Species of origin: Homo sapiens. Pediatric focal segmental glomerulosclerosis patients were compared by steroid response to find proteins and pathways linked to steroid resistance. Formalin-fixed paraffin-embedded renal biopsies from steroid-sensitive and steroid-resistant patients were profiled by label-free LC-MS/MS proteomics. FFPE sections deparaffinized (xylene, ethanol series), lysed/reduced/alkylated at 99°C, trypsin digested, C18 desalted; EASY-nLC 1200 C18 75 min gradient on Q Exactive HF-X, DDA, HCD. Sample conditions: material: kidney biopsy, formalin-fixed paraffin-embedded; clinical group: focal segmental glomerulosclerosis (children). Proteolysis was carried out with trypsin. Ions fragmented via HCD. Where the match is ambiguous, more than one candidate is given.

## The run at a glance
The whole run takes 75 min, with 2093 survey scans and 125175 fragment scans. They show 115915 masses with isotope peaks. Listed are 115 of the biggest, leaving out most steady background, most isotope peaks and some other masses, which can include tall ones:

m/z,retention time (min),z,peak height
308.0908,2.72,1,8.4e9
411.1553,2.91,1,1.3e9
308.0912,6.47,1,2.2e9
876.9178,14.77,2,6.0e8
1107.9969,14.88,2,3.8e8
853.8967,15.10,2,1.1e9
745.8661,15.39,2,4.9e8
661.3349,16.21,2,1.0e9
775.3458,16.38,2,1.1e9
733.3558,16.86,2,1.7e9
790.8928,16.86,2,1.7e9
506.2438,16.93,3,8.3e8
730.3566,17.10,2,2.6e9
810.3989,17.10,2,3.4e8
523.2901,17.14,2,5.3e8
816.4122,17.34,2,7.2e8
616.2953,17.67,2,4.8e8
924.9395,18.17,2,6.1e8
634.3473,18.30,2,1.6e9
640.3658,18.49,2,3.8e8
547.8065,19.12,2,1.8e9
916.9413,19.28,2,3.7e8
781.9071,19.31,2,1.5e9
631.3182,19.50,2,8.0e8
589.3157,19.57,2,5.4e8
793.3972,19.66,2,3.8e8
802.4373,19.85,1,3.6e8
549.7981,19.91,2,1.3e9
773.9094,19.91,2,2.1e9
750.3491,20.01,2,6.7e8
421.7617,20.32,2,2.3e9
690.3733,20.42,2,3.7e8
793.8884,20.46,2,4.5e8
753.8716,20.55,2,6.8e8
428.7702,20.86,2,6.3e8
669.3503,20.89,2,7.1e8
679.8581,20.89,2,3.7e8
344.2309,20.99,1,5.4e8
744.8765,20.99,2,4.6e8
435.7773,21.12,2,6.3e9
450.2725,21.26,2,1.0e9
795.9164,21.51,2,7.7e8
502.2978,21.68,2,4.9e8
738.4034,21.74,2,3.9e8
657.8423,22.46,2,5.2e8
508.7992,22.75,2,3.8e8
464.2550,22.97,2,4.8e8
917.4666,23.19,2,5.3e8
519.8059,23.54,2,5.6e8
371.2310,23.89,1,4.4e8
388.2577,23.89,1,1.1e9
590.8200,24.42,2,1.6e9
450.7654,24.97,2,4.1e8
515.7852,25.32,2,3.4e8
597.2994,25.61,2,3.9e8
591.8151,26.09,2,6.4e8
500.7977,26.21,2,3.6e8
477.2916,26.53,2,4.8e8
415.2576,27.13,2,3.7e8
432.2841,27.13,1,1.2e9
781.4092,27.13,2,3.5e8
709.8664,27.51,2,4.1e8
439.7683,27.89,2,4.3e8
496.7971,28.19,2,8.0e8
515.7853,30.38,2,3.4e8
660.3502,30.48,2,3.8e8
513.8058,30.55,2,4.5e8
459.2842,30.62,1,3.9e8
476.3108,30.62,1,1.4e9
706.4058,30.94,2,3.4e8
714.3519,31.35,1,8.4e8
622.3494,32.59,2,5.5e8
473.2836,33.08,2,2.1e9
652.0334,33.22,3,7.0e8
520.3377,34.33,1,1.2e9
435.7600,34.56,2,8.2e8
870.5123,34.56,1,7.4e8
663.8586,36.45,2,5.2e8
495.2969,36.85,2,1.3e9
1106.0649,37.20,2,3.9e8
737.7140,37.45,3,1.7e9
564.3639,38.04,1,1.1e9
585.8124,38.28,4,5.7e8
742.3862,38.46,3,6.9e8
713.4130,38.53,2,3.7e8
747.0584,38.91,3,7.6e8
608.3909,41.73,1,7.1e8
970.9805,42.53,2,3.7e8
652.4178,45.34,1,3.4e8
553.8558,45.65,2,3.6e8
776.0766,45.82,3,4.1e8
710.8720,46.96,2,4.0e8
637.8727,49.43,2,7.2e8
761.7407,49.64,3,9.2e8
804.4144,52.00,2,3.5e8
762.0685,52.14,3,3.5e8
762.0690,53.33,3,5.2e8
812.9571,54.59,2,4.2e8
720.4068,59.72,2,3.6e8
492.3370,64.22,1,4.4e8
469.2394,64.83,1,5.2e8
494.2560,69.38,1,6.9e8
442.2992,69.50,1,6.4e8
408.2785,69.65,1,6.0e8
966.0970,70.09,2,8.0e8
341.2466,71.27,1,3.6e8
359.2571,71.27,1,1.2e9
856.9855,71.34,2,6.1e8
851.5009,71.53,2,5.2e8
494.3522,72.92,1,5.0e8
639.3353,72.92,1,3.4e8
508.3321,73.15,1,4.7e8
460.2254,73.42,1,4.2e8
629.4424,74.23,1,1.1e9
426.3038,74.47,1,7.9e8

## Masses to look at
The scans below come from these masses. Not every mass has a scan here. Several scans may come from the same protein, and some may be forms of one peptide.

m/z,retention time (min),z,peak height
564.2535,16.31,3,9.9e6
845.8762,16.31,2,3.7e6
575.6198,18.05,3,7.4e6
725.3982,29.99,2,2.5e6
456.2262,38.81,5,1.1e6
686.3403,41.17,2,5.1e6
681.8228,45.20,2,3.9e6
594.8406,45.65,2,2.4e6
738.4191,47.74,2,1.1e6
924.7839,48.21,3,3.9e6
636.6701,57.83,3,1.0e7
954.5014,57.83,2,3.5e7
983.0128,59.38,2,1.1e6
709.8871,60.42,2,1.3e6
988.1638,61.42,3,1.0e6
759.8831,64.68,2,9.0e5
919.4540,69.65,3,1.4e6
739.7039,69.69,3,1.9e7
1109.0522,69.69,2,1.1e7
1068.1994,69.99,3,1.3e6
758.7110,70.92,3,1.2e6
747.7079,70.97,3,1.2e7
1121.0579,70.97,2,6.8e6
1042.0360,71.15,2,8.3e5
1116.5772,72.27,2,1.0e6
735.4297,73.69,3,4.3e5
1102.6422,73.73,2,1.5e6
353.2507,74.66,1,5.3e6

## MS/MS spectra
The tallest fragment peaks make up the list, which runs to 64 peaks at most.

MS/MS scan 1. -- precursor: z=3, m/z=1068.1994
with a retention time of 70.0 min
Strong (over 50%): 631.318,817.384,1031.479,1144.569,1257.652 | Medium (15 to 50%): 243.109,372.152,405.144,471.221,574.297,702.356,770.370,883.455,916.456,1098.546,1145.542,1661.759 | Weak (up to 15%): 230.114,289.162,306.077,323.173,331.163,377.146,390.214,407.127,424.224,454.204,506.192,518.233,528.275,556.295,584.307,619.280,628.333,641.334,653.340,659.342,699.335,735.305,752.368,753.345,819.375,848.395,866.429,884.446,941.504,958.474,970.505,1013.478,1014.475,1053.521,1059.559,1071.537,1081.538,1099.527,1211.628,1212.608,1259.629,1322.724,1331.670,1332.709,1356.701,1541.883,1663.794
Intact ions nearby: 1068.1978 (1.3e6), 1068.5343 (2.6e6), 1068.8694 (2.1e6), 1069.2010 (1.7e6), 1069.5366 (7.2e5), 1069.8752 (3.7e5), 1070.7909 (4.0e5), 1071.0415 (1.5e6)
Peaks accounted for: 289.162 -> y2 | 390.214 -> y3 | 574.297 -> y5 | 631.318 -> y6 | 702.356 -> y7 | 817.384 -> y8 | 916.456 -> y9 | 1031.479 -> y10 | 1144.569 -> y11 | 1257.652 -> y12 | 243.109 -> b2 | 372.152 -> b3 | 471.221 -> b4 | 584.307 -> b5 | 699.335 -> b6 | 770.370 -> b7 | 883.455 -> b8 | 1098.546 -> b11 | 1211.628 -> b12 | 1013.478 -> y10-H2O | 752.368 -> b7-H2O | 753.345 -> b7-NH3 | 866.429 -> b8-NH3 | 230.114 -> internal TQ | 306.077 -> internal PGC(triox) | 331.163 -> internal TQT | 405.144 -> internal PGC(triox)V | 407.127 -> internal TPGC(triox) | 518.233 -> internal PGC(triox)VL
Sequences that fit: {"NQEVIDAISGAITQTPGC(triox)VLLDVDAGPSTNR": "85%"}

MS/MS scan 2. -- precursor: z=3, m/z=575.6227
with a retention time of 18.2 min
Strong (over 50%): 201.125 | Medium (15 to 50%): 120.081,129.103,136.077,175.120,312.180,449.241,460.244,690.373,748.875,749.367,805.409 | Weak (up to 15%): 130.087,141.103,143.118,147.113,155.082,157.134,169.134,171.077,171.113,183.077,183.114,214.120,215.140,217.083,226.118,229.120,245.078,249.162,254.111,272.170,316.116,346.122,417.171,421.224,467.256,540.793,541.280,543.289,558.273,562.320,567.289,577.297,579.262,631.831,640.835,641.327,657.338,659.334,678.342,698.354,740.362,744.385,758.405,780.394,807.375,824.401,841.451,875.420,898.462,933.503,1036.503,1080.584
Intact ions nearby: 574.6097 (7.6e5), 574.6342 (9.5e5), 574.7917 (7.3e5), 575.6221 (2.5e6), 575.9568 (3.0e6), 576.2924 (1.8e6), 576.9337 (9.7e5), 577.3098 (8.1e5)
Peaks accounted for: 175.120 -> y1 | 312.180 -> y2 | 449.241 -> y3 | 562.320 -> y4 | 690.373 -> y5 | 805.409 -> y6 | 933.503 -> y7 | 467.256 -> y7++ | 1080.584 -> y8 | 540.793 -> y8++ | 640.835 -> y10++ | 698.354 -> y11++ | 748.875 -> y12++ | 229.120 -> b2 | 631.831 -> y10-H2O++ | 740.362 -> y12-NH3++ | 201.125 -> a2 | 215.140 -> internal IT | 217.083 -> internal TD | 245.078 -> internal DE | 316.116 -> internal DEA | 120.081 -> imm(F)
Sequences that fit: {"DITDEAFKDQIHHR": "99%"}

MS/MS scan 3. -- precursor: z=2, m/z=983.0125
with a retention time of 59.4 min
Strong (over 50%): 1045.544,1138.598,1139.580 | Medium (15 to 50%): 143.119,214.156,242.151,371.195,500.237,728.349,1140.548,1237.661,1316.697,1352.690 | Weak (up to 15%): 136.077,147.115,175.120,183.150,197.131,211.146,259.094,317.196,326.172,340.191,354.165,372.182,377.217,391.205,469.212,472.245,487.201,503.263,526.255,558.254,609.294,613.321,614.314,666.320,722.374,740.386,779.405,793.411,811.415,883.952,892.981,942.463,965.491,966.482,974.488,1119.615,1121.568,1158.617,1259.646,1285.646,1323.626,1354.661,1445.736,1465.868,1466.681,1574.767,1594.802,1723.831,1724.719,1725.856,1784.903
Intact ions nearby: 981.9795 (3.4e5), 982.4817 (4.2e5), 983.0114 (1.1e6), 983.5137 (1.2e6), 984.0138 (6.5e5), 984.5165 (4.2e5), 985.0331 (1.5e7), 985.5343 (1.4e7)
Peaks accounted for: 175.120 -> y1 | 317.196 -> y3 | 503.263 -> y5 | 666.320 -> y6 | 779.405 -> y7 | 942.463 -> y8 | 1138.598 -> y10 | 1237.661 -> y11 | 1352.690 -> y12 | 1594.802 -> y14 | 1723.831 -> y15 | 242.151 -> b2 | 371.195 -> b3 | 500.237 -> b4 | 613.321 -> b5 | 728.349 -> b6 | 1121.568 -> y10-NH3 | 143.119 -> a1 | 214.156 -> a2 | 472.245 -> a4 | 974.488 -> prec-NH3++ | 197.131 -> internal VP | 259.094 -> internal EE | 136.077 -> imm(Y)
Sequences that fit: {"(cam)-LAEELDVPVYLYGEAAR": "75%"}

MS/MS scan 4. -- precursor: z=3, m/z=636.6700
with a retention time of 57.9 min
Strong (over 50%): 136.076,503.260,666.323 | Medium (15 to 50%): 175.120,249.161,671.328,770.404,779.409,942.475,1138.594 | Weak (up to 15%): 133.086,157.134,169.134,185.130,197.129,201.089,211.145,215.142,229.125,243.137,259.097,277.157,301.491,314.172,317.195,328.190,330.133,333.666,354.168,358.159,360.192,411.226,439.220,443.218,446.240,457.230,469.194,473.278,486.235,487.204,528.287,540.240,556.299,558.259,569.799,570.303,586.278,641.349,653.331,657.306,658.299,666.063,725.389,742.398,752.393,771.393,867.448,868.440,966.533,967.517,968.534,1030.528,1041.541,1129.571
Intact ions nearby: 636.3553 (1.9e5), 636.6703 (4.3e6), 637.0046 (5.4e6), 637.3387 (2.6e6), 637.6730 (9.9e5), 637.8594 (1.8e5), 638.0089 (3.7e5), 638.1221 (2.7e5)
Peaks accounted for: 175.120 -> y1 | 317.195 -> y3 | 446.240 -> y4 | 503.260 -> y5 | 666.323 -> y6 | 333.666 -> y6++ | 779.409 -> y7 | 942.475 -> y8 | 1041.541 -> y9 | 1138.594 -> y10 | 569.799 -> y10++ | 185.130 -> b2 | 314.172 -> b3 | 443.218 -> b4 | 556.299 -> b5 | 671.328 -> b6 | 770.404 -> b7 | 867.448 -> b8 | 1129.571 -> b10 | 486.235 -> y5-NH3 | 752.393 -> b7-H2O | 157.134 -> a2 | 742.398 -> a7 | 169.134 -> internal VP-CO | 197.129 -> internal VP | 201.089 -> internal AE | 215.142 -> internal EL-CO | 243.137 -> internal EL | 249.161 -> internal YL-CO | 277.157 -> internal YL | 328.190 -> internal LDV | 330.133 -> internal AEE | 360.192 -> internal PVY | 411.226 -> internal DVPV | 457.230 -> internal ELDV | 473.278 -> internal PVYL | 487.204 -> internal EELD | 136.076 -> imm(Y) | 570.303 -> y10++ 13C
Sequences that fit: {"LAEELDVPVYLYGEAAR": "99%"}

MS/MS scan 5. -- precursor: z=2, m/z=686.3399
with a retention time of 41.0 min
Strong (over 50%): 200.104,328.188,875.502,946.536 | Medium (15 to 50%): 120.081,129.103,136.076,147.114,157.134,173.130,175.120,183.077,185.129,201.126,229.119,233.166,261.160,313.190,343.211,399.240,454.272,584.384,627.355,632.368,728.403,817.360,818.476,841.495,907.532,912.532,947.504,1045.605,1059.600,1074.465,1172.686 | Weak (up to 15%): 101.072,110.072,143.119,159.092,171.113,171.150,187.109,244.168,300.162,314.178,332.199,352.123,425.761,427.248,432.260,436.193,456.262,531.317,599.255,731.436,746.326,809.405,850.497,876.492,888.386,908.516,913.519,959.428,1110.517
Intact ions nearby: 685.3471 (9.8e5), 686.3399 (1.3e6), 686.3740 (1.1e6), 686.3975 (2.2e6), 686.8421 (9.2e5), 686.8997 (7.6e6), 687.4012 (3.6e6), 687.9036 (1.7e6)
Peaks accounted for: 147.114 -> y1 | 436.193 -> y3 | 599.255 -> y4 | 746.326 -> y5 | 817.360 -> y6 | 959.428 -> y8 | 1074.465 -> y9 | 185.129 -> b2 | 129.103 -> y1-H2O | 157.134 -> a2 | 120.081 -> imm(F) | 136.076 -> imm(Y)
Sequences that fit: {"ALLDAAAFYC(cam)EK": "99%"}
Probable second peptide in the scan: LDVVAGSVTVLSGR/2 at m/z 686.90, with 175.120 -> y1 | 229.119 -> b2 | 328.188 -> b3 | 432.260 -> y4 | 818.476 -> y8 | 875.502 -> y9 | 946.536 -> y10 | 1045.605 -> y11

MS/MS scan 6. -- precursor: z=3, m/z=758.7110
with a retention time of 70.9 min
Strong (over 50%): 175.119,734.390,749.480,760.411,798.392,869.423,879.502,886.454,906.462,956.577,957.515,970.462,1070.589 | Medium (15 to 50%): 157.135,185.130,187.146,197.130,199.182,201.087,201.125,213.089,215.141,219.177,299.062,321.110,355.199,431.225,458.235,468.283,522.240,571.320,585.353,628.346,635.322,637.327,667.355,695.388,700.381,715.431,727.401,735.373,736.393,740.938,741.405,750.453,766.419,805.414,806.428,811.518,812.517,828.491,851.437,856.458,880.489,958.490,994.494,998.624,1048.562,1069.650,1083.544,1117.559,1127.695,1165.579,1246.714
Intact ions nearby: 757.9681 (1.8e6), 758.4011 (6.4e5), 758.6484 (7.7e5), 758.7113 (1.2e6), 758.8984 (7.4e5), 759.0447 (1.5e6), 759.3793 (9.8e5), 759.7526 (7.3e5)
Peaks accounted for: 175.119 -> y1 | 522.240 -> y4 | 635.322 -> y5 | 798.392 -> y6 | 869.423 -> y7 | 970.462 -> y8 | 585.353 -> b5 | 700.381 -> b6 | 886.454 -> b8 | 458.235 -> y4-CH4SO | 571.320 -> y5-CH4SO | 734.390 -> y6-CH4SO | 355.199 -> b3-H2O | 468.283 -> b4-H2O
Sequences that fit: {"(cam)-LTTLVDADAEAFTAYLEAM(ox)R": "25%"}

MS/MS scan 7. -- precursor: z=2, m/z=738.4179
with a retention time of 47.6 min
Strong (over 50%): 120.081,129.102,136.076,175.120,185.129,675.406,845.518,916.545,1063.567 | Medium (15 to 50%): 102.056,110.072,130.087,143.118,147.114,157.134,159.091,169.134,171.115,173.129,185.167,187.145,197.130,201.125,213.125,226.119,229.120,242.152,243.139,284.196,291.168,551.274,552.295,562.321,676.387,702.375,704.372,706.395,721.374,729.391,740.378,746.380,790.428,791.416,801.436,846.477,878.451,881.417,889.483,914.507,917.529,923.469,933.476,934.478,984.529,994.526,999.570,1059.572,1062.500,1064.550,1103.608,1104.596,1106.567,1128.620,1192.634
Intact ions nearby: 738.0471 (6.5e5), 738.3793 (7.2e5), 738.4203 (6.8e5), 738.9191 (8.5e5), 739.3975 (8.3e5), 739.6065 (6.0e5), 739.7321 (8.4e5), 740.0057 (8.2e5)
Peaks accounted for: 147.114 -> y1 | 291.168 -> y3 | 562.321 -> y6 | 675.406 -> y7 | 845.518 -> y9 | 916.545 -> y10 | 1063.567 -> y11 | 1192.634 -> y12 | 185.129 -> b2 | 284.196 -> b3 | 914.507 -> b9 | 129.102 -> y1-H2O | 130.087 -> y1-NH3 | 157.134 -> a2 | 242.152 -> internal AGI | 102.056 -> imm(E)
Sequences that fit: {"IAVEM(ox)AGILSALGSK": "99%"}

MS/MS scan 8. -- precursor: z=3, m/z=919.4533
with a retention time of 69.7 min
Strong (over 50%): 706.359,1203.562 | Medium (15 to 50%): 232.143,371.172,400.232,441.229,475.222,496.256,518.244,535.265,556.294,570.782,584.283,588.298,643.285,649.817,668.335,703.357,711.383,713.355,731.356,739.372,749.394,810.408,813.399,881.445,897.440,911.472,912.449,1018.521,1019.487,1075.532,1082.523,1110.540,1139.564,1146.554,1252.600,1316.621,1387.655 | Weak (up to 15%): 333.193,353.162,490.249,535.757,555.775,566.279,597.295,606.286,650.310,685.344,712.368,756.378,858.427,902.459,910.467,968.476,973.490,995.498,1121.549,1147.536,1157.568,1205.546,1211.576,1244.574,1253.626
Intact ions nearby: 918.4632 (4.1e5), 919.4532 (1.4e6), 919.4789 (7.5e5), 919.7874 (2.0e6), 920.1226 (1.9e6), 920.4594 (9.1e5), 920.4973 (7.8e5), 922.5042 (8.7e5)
Peaks accounted for: 232.143 -> y2 | 496.256 -> y4 | 643.285 -> y5 | 756.378 -> y6 | 813.399 -> y7 | 912.449 -> y8 | 1203.562 -> y11 | 1316.621 -> y12 | 1387.655 -> y13 | 897.440 -> b12 | 968.476 -> b13 | 1110.540 -> b15 | 749.394 -> y7-CH4SO | 995.498 -> y9-CH4SO | 1082.523 -> y10-CH4SO | 649.817 -> y12-H2O++ | 650.310 -> y12-NH3++ | 685.344 -> y13-H2O++ | 1121.549 -> y24-NH3++
Sequences that fit: {"SAAPGGGSVAAAAAAMGAALGSM(ox)VGLM(ox)TYGR": "90%"}

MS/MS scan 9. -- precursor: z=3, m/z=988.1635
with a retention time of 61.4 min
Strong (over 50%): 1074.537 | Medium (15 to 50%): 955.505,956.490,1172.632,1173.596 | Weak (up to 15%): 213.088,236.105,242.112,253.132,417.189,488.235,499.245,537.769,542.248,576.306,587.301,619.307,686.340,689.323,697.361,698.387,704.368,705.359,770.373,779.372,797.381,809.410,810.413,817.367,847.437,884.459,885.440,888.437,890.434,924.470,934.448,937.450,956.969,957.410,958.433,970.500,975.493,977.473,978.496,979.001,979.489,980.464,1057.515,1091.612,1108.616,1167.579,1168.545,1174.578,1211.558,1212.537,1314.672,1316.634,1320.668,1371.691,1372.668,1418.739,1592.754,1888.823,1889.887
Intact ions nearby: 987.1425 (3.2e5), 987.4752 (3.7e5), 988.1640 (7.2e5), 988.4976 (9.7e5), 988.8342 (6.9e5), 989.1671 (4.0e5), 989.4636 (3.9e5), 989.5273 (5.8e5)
Peaks accounted for: 576.306 -> y6 | 704.368 -> y8 | 890.434 -> y9 | 977.473 -> y10 | 1074.537 -> y11 | 537.769 -> y11++ | 1173.596 -> y12 | 587.301 -> y12++ | 1320.668 -> y13 | 698.387 -> b6 | 884.459 -> b7 | 955.505 -> b8 | 1167.579 -> b10 | 1314.672 -> b11 | 1371.691 -> b12 | 686.340 -> b12++ | 1057.515 -> y11-NH3 | 213.088 -> internal PD | 242.112 -> internal GPS
Sequences that fit: {"K(me)LQQADWAPDFGPSSFVPSWGATATGAR": "30%", "KLQQAD(me)WAPDFGPSSFVPSWGATATGAR": "10%"}

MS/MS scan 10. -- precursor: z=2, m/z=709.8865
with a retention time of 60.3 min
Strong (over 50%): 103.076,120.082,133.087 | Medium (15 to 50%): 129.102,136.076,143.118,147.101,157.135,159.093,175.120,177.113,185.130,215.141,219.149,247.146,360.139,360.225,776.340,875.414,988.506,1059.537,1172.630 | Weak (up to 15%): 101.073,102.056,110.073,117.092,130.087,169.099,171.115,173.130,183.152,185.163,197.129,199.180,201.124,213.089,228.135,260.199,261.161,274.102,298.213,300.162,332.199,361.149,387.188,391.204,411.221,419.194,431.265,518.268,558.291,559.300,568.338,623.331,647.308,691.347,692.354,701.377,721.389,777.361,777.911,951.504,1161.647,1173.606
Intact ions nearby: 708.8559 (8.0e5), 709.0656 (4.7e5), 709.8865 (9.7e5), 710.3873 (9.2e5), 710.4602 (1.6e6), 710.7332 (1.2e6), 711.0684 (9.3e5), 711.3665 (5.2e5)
Peaks accounted for: 175.120 -> y1 | 419.194 -> y3 | 518.268 -> y4 | 647.308 -> y5 | 776.340 -> y6 | 875.414 -> y7 | 988.506 -> y8 | 1059.537 -> y9 | 1172.630 -> y10 | 247.146 -> b2 | 360.225 -> b3 | 431.265 -> b4 | 219.149 -> a2 | 701.377 -> prec-NH3++ | 298.213 -> internal LAL | 332.199 -> internal FLA | 102.056 -> imm(E) | 120.082 -> imm(F)
Sequences that fit: {"VFLALVEEVEDR": "99%"}

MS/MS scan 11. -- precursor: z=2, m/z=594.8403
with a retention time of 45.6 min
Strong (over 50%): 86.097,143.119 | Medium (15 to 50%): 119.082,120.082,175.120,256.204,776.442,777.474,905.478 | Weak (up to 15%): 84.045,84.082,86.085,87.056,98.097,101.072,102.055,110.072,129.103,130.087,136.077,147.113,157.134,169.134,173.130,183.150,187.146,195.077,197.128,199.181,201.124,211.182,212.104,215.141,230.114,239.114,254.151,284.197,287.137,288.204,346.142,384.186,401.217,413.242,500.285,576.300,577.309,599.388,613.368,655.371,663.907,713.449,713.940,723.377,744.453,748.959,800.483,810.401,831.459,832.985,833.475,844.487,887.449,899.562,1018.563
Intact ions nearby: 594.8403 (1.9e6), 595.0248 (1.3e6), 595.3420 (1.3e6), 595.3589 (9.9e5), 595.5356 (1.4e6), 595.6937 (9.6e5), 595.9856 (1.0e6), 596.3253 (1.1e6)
Peaks accounted for: 175.120 -> y1 | 401.217 -> y3 | 500.285 -> y4 | 613.368 -> y5 | 776.442 -> y6 | 905.478 -> y7 | 1018.563 -> y8 | 284.197 -> b2 | 413.242 -> b3 | 287.137 -> y2-NH3 | 384.186 -> y3-NH3 | 143.119 -> a1 | 256.204 -> a2 | 169.134 -> internal VP-CO | 197.128 -> internal VP | 84.045 -> imm(E-H2O) | 86.097 -> imm(L/I) | 102.055 -> imm(E) | 136.077 -> imm(Y)
Sequences that fit: {"(cam)-IIEYLVPER": "85%"}

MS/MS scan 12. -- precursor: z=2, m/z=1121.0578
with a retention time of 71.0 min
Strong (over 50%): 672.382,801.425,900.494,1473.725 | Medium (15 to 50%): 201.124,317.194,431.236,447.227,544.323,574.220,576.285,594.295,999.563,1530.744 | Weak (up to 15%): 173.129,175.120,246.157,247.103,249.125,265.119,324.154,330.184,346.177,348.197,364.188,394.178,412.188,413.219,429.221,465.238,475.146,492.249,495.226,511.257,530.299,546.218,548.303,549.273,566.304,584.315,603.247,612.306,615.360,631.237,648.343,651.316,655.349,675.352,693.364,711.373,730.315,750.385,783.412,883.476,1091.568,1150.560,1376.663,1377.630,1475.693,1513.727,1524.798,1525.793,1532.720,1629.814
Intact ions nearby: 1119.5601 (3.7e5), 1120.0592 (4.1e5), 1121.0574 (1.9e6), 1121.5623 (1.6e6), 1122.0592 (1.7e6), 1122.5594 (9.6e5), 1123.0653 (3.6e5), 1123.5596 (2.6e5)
Peaks accounted for: 175.120 -> y1 | 246.157 -> y2 | 317.194 -> y3 | 431.236 -> y4 | 544.323 -> y5 | 615.360 -> y6 | 672.382 -> y7 | 801.425 -> y8 | 900.494 -> y9 | 999.563 -> y10 | 1150.560 -> y11 | 1376.663 -> y13 | 201.124 -> b2 | 364.188 -> b3 | 465.238 -> b4 | 612.306 -> b5 | 711.373 -> b6 | 655.349 -> y7-NH3 | 783.412 -> y8-H2O | 346.177 -> b3-H2O | 447.227 -> b4-H2O | 594.295 -> b5-H2O | 693.364 -> b6-H2O | 750.385 -> b7-H2O | 173.129 -> a2 | 584.315 -> a5 | 249.125 -> internal TF | 265.119 -> internal YT | 324.154 -> internal PPE | 394.178 -> internal YTF-H2O | 412.188 -> internal YTF | 511.257 -> internal VYTF | 574.220 -> internal PPEC(triox)V
Sequences that fit: {"TVYTFVGPPEC(triox)VVEGALNAAR": "90%"}

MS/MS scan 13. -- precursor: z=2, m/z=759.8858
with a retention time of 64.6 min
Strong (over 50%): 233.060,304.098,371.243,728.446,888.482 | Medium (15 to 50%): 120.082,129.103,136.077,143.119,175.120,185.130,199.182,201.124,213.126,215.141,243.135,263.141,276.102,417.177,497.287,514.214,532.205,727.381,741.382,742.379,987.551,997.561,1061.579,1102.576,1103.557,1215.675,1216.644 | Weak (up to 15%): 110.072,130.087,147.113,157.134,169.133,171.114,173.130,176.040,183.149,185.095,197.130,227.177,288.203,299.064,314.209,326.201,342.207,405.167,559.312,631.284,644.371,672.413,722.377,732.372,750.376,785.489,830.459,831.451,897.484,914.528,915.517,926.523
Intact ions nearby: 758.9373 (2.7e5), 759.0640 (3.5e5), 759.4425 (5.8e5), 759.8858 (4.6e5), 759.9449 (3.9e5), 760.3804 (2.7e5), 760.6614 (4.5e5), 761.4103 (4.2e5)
Peaks accounted for: 175.120 -> y1 | 371.243 -> y3 | 728.446 -> y6 | 888.482 -> y7 | 987.551 -> y8 | 1102.576 -> y9 | 1215.675 -> y10 | 176.040 -> b1 | 233.060 -> b2 | 304.098 -> b3 | 417.177 -> b4 | 532.205 -> b5 | 631.284 -> b6 | 276.102 -> a3 | 157.134 -> internal AL-CO | 169.133 -> internal PV-CO | 185.130 -> internal AL | 197.130 -> internal PV | 120.082 -> imm(F)
Sequences that fit: {"(fo)-M(ox)GALDVC(cam)PFIPVR": "90%"}

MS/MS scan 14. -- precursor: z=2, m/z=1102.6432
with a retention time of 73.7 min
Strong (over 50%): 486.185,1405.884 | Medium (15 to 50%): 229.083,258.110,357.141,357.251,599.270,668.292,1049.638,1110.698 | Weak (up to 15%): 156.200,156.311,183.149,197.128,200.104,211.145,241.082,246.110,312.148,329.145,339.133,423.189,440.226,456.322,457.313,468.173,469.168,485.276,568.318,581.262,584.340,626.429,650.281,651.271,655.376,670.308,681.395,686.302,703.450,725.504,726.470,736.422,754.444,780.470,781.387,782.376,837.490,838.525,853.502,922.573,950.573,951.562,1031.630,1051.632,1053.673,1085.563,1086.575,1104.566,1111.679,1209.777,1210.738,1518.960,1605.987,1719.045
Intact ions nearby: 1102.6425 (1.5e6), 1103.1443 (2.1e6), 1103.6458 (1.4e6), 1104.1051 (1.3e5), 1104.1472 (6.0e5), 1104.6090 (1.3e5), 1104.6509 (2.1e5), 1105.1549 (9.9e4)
Peaks accounted for: 357.251 -> y3 | 456.322 -> y4 | 626.429 -> y6 | 725.504 -> y7 | 1053.673 -> y10 | 1110.698 -> y11 | 1209.777 -> y12 | 1405.884 -> y14 | 703.450 -> y14++ | 1518.960 -> y15 | 1605.987 -> y16 | 229.083 -> b2 | 357.141 -> b3 | 486.185 -> b4 | 599.270 -> b5 | 686.302 -> b6 | 339.133 -> b3-H2O | 468.173 -> b4-H2O | 581.262 -> b5-H2O | 668.292 -> b6-H2O | 781.387 -> b7-H2O | 329.145 -> a3 | 183.149 -> internal LP-CO | 197.128 -> internal PV | 200.104 -> internal AQ | 211.145 -> internal LP | 258.110 -> internal QE
Sequences that fit: {"(fo)-EAQELSLPVVGSQLVGLVPLK": "90%"}

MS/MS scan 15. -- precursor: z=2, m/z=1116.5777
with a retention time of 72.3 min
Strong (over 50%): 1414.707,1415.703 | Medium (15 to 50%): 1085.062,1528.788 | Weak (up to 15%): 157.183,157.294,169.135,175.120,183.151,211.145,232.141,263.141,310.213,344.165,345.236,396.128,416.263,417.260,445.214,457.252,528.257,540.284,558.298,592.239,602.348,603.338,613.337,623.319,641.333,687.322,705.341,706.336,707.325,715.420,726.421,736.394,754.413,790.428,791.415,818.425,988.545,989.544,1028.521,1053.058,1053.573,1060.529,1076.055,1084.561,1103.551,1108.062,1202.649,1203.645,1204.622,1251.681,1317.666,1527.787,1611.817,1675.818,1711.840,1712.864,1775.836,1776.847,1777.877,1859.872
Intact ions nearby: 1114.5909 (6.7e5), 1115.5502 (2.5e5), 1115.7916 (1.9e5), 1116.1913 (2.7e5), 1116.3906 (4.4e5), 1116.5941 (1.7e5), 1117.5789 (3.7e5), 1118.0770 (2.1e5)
Peaks accounted for: 175.120 -> y1 | 232.141 -> y2 | 416.263 -> y4 | 602.348 -> y5 | 715.420 -> y6 | 988.545 -> y8 | 1103.551 -> y9 | 1202.649 -> y10 | 1317.666 -> y11 | 1414.707 -> y12 | 1527.787 -> y13 | 211.145 -> b2 | 310.213 -> b3 | 457.252 -> b4 | 558.298 -> b5 | 705.341 -> b6 | 818.425 -> b7 | 540.284 -> b5-H2O | 641.333 -> b6-CH4SO | 687.322 -> b6-H2O | 183.151 -> a2 | 790.428 -> a7 | 1108.062 -> prec-NH3++ | 344.165 -> internal PVM(ox) | 396.128 -> internal M(ox)TM(ox) | 445.214 -> internal PVM(ox)T | 989.544 -> y8 13C | 1203.645 -> y10 13C | 1415.703 -> y12 13C | 1528.788 -> y13 13C
Sequences that fit: {"LPVM(ox)TM(ox)IPDVDC(cam)LLWAIGR": "99%"}

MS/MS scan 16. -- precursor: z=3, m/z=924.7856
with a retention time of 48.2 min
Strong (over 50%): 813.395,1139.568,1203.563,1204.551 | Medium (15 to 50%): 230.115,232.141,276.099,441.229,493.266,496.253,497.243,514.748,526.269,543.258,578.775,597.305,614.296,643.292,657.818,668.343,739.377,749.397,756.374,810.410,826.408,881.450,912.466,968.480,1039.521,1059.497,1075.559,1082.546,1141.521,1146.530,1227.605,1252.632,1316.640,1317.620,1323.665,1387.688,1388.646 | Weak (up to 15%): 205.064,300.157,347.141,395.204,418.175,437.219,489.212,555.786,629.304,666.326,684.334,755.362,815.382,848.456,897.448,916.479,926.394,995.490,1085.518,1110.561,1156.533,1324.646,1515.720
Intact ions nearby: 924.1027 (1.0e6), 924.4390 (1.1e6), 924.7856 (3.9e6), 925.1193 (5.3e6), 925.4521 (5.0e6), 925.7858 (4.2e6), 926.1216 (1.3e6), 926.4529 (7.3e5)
Peaks accounted for: 232.141 -> y2 | 395.204 -> y3 | 496.253 -> y4 | 1059.497 -> y9 | 1146.530 -> y10 | 1203.563 -> y11 | 1316.640 -> y12 | 1387.688 -> y13 | 1515.720 -> y15 | 230.115 -> b3 | 684.334 -> b9 | 755.362 -> b10 | 826.408 -> b11 | 897.448 -> b12 | 968.480 -> b13 | 1039.521 -> b14 | 1110.561 -> b15 | 1085.518 -> y23-H2O++ | 666.326 -> b9-H2O | 347.141 -> internal AAM(ox)G
Sequences that fit: {"SAAPGGGSVAAAAAAM(ox)GAALGSMVGLM(diox)TYGR": "40%", "SAAPGGGSVAAAAAAM(ox)GAALGSM(diox)VGLMTYGR": "30%", "SAAPGGGSVAAAAAAMGAALGSM(diox)VGLM(ox)TYGR": "15%"}

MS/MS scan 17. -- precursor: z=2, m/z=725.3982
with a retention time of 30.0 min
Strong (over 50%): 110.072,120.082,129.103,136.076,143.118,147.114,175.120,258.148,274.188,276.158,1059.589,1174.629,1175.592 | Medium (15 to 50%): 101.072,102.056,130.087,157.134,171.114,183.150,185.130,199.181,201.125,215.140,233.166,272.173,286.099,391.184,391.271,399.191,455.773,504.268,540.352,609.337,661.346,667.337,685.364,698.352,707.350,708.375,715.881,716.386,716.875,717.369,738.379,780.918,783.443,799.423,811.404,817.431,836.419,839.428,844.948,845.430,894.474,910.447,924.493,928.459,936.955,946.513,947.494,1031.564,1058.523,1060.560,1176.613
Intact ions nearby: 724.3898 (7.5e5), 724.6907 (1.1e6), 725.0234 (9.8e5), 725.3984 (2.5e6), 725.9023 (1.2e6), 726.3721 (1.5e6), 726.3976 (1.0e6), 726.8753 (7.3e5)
Peaks accounted for: 147.114 -> y1 | 276.158 -> y2 | 391.184 -> y3 | 504.268 -> y4 | 667.337 -> y5 | 910.447 -> y7 | 540.352 -> b5 | 783.443 -> b7 | 946.513 -> b8 | 1059.589 -> b9 | 1174.629 -> b10 | 129.103 -> y1-H2O | 130.087 -> y1-NH3 | 258.148 -> y2-H2O | 716.386 -> prec-H2O++ | 716.875 -> prec-NH3++ | 101.072 -> imm(Q) | 102.056 -> imm(E) | 136.076 -> imm(Y)
Sequences that fit: {"K(me)VQGIGWYLDEK": "85%"}

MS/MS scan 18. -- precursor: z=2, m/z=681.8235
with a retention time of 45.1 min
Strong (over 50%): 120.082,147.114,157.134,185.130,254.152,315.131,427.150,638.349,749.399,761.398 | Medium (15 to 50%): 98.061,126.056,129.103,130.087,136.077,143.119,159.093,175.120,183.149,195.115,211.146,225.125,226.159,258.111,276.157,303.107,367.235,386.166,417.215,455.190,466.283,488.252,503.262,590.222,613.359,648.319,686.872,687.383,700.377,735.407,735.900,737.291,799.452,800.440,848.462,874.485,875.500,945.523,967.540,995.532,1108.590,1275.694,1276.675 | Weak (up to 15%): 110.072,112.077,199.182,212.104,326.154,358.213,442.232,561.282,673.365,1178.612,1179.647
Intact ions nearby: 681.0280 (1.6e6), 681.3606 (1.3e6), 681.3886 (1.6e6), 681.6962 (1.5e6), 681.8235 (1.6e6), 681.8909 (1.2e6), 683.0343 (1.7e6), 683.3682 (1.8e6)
Compared with scan 5, the neutral mass is about 9.03 Da lighter. The peaks in common include scan 5's b2 and y1. Shifted by that mass: that scan's y3 to 427.150, y4 to 590.222, y5 to 737.291.
Peaks accounted for: 147.114 -> y1 | 276.157 -> y2 | 427.150 -> y3 | 590.222 -> y4 | 737.291 -> y5 | 185.130 -> b2 | 129.103 -> y1-H2O | 130.087 -> y1-NH3 | 157.134 -> a2 | 258.111 -> internal DAA | 120.082 -> imm(F) | 136.077 -> imm(Y)
Sequences that fit: {"ALLDAAAFYC(triox)EK": "90%"}

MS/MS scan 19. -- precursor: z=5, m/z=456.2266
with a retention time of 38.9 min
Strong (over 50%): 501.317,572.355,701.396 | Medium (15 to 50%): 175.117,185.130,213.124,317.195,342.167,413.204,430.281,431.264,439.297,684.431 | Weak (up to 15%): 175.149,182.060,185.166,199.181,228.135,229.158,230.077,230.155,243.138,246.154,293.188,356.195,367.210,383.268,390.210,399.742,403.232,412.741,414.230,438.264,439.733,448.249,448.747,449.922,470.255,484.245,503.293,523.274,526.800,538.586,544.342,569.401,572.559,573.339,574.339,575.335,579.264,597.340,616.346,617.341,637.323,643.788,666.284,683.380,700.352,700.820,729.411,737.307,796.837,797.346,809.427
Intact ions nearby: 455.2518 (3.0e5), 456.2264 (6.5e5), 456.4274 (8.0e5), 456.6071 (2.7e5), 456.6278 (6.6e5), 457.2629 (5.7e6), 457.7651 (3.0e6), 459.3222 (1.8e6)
Peaks accounted for: no ion series assigned
Sequences that fit: no reliable match

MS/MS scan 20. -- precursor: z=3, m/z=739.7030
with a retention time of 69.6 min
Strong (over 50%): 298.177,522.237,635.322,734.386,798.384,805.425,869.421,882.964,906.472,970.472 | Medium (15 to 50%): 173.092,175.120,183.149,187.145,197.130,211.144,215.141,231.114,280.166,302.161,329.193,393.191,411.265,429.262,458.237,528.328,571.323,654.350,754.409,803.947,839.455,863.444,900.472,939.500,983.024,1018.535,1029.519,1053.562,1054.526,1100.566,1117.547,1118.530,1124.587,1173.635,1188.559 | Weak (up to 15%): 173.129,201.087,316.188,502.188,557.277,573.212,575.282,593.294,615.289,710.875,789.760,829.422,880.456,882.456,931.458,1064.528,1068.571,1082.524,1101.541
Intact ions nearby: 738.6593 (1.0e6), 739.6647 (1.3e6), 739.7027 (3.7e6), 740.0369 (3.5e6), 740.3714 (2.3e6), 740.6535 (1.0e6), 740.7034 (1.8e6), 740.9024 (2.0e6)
Peaks accounted for: 175.120 -> y1 | 393.191 -> y3 | 522.237 -> y4 | 635.322 -> y5 | 798.384 -> y6 | 869.421 -> y7 | 970.472 -> y8 | 1117.547 -> y9 | 1188.559 -> y10 | 215.141 -> b2 | 316.188 -> b3 | 829.422 -> b8 | 900.472 -> b9 | 1029.519 -> b10 | 1100.566 -> b11 | 329.193 -> y3-CH4SO | 458.237 -> y4-CH4SO | 571.323 -> y5-CH4SO | 734.386 -> y6-CH4SO | 805.425 -> y7-CH4SO | 906.472 -> y8-CH4SO | 1124.587 -> y10-CH4SO | 197.130 -> b2-H2O | 298.177 -> b3-H2O | 411.265 -> b4-H2O | 882.456 -> b9-H2O | 1082.524 -> b11-H2O | 187.145 -> a2 | 173.092 -> internal TA | 201.087 -> internal AE
Sequences that fit: {"LTTLVDADAEAFTAYLEAM(ox)R": "99%"}

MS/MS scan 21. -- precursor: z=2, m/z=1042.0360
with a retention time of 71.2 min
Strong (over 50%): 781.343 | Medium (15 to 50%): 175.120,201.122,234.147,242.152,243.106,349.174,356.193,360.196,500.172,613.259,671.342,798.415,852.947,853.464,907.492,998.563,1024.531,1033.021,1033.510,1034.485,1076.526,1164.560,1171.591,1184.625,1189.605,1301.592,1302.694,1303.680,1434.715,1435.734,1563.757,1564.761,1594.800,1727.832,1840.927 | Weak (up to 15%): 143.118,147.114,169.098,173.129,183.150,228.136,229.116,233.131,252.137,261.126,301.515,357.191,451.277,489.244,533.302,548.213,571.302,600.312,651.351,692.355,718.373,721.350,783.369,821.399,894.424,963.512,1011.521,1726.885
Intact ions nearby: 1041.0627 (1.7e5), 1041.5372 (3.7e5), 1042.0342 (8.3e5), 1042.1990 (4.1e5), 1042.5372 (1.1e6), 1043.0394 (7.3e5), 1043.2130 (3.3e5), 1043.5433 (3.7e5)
Peaks accounted for: 147.114 -> y1 | 234.147 -> y2 | 349.174 -> y3 | 500.172 -> y4 | 613.259 -> y5 | 781.343 -> y7 | 894.424 -> y8 | 229.116 -> b2 | 1076.526 -> b9 | 1189.605 -> b10 | 1302.694 -> b11 | 1301.592 -> y12-NH3 | 1171.591 -> b10-H2O | 201.122 -> a2 | 1033.021 -> prec-H2O++ | 1033.510 -> prec-NH3++
Sequences that fit: {"LDYFLLSHSLLPALC(triox)DSK": "90%"}

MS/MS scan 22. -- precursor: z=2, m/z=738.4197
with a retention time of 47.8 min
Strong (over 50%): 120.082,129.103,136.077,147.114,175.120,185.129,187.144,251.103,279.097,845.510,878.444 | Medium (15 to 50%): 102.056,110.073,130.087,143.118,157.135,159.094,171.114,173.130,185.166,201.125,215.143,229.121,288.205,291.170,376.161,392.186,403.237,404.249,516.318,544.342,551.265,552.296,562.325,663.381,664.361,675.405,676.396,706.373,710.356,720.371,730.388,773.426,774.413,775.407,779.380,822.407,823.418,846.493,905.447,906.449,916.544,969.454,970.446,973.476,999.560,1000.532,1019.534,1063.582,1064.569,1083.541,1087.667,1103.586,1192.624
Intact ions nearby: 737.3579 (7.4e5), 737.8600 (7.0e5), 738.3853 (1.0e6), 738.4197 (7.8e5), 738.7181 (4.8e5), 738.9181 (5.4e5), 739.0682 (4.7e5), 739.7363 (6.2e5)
Same precursor as scan 7 and at about the same time. The peaks in common include that scan's y1, y3, y6, y7, y9, y10, y11 and y12.
Peaks accounted for: 147.114 -> y1 | 291.170 -> y3 | 404.249 -> y4 | 562.325 -> y6 | 675.405 -> y7 | 845.510 -> y9 | 916.544 -> y10 | 1063.582 -> y11 | 1192.624 -> y12 | 185.129 -> b2 | 129.103 -> y1-H2O | 130.087 -> y1-NH3 | 157.135 -> a2 | 102.056 -> imm(E)
Sequences that fit: {"IAVEM(ox)AGILSALGSK": "99%"}

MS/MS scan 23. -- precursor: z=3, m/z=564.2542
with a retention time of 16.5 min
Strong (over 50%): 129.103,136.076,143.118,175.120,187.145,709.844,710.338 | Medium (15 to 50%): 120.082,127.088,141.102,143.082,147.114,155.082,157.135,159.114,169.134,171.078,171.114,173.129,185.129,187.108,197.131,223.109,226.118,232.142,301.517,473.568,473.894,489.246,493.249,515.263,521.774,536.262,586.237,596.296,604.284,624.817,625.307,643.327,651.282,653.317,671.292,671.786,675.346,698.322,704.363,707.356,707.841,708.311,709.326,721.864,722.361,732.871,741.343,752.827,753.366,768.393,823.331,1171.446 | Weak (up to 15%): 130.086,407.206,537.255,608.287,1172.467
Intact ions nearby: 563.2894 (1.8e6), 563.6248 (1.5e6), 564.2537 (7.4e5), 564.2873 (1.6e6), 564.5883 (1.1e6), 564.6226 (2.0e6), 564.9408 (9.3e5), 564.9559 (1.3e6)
Peaks accounted for: 175.120 -> y1 | 232.142 -> y2 | 489.246 -> y4 | 741.343 -> y6 | 586.237 -> y10++ | 671.292 -> y12++ | 752.827 -> y13++ | 187.108 -> b2 | 159.114 -> a2 | 136.076 -> imm(Y)
Sequences that fit: {"VSYGIGDEEHDQEGR": "90%"}

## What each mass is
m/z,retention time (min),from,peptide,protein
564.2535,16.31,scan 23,VSYGIGDEEHDQEGR,APEX1
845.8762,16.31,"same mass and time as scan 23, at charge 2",VSYGIGDEEHDQEGR,APEX1
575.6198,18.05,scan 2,DITDEAFKDQIHHR,FTCD
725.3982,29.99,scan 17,K(me)VQGIGWYLDEK,FTCD
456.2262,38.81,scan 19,no label,-
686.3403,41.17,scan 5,ALLDAAAFYC(cam)EK,FTCD
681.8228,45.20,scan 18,ALLDAAAFYC(triox)EK,FTCD
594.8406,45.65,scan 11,(cam)-IIEYLVPER,FTCD
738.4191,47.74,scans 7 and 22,IAVEM(ox)AGILSALGSK,GSR
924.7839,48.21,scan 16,SAAPGGGSVAAAAAAM(ox)GAALGSMVGLM(diox)TYGR (site uncertain),FTCD
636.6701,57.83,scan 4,LAEELDVPVYLYGEAAR,FTCD
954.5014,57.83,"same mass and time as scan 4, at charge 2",LAEELDVPVYLYGEAAR,FTCD
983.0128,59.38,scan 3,(cam)-LAEELDVPVYLYGEAAR (uncertain),"FTCD, if the peptide is right"
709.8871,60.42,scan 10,VFLALVEEVEDR,UNC45A
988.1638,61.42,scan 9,K(me)LQQADWAPDFGPSSFVPSWGATATGAR (only a guess),"FTCD, if the peptide is right"
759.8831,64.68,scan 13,(fo)-M(ox)GALDVC(cam)PFIPVR,FTCD
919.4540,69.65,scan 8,SAAPGGGSVAAAAAAMGAALGSM(ox)VGLM(ox)TYGR,FTCD
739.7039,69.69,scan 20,LTTLVDADAEAFTAYLEAM(ox)R,FTCD
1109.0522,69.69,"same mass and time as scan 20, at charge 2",LTTLVDADAEAFTAYLEAM(ox)R,FTCD
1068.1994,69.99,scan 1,NQEVIDAISGAITQTPGC(triox)VLLDVDAGPSTNR,FTCD
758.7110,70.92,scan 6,(cam)-LTTLVDADAEAFTAYLEAM(ox)R (only a guess),"FTCD, if the peptide is right"
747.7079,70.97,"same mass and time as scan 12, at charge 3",TVYTFVGPPEC(triox)VVEGALNAAR,FTCD
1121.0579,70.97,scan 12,TVYTFVGPPEC(triox)VVEGALNAAR,FTCD
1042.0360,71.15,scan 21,LDYFLLSHSLLPALC(triox)DSK,APEX1
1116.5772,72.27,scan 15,LPVM(ox)TM(ox)IPDVDC(cam)LLWAIGR,GSR
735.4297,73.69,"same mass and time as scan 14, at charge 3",(fo)-EAQELSLPVVGSQLVGLVPLK,FTCD
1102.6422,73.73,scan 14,(fo)-EAQELSLPVVGSQLVGLVPLK,FTCD
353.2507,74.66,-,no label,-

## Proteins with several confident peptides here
- Scans 1, 2, 4, 5, 8, 11, 12, 13, 14, 16, 17, 18 and 20: 11 peptides of Formimidoyltransferase-cyclodeaminase (FTCD, O95954). These scans cover residues 16-67, 85-97, 115-131, 218-229, 256-288, 321-329, 351-381, 405-424 and 504-517 of its 541 residues. Scans 3, 6 and 9 may belong here too.
- Scans 7, 15 and 22: 2 peptides of Glutathione reductase, mitochondrial (GSR, P00390). These scans cover residues 242-256 and 317-335 of its 522 residues.
- Scans 21 and 23: 2 peptides of DNA repair nuclease/redox regulator APEX1 (APEX1, P27695). These scans cover residues 142-156 and 282-299 of its 318 residues.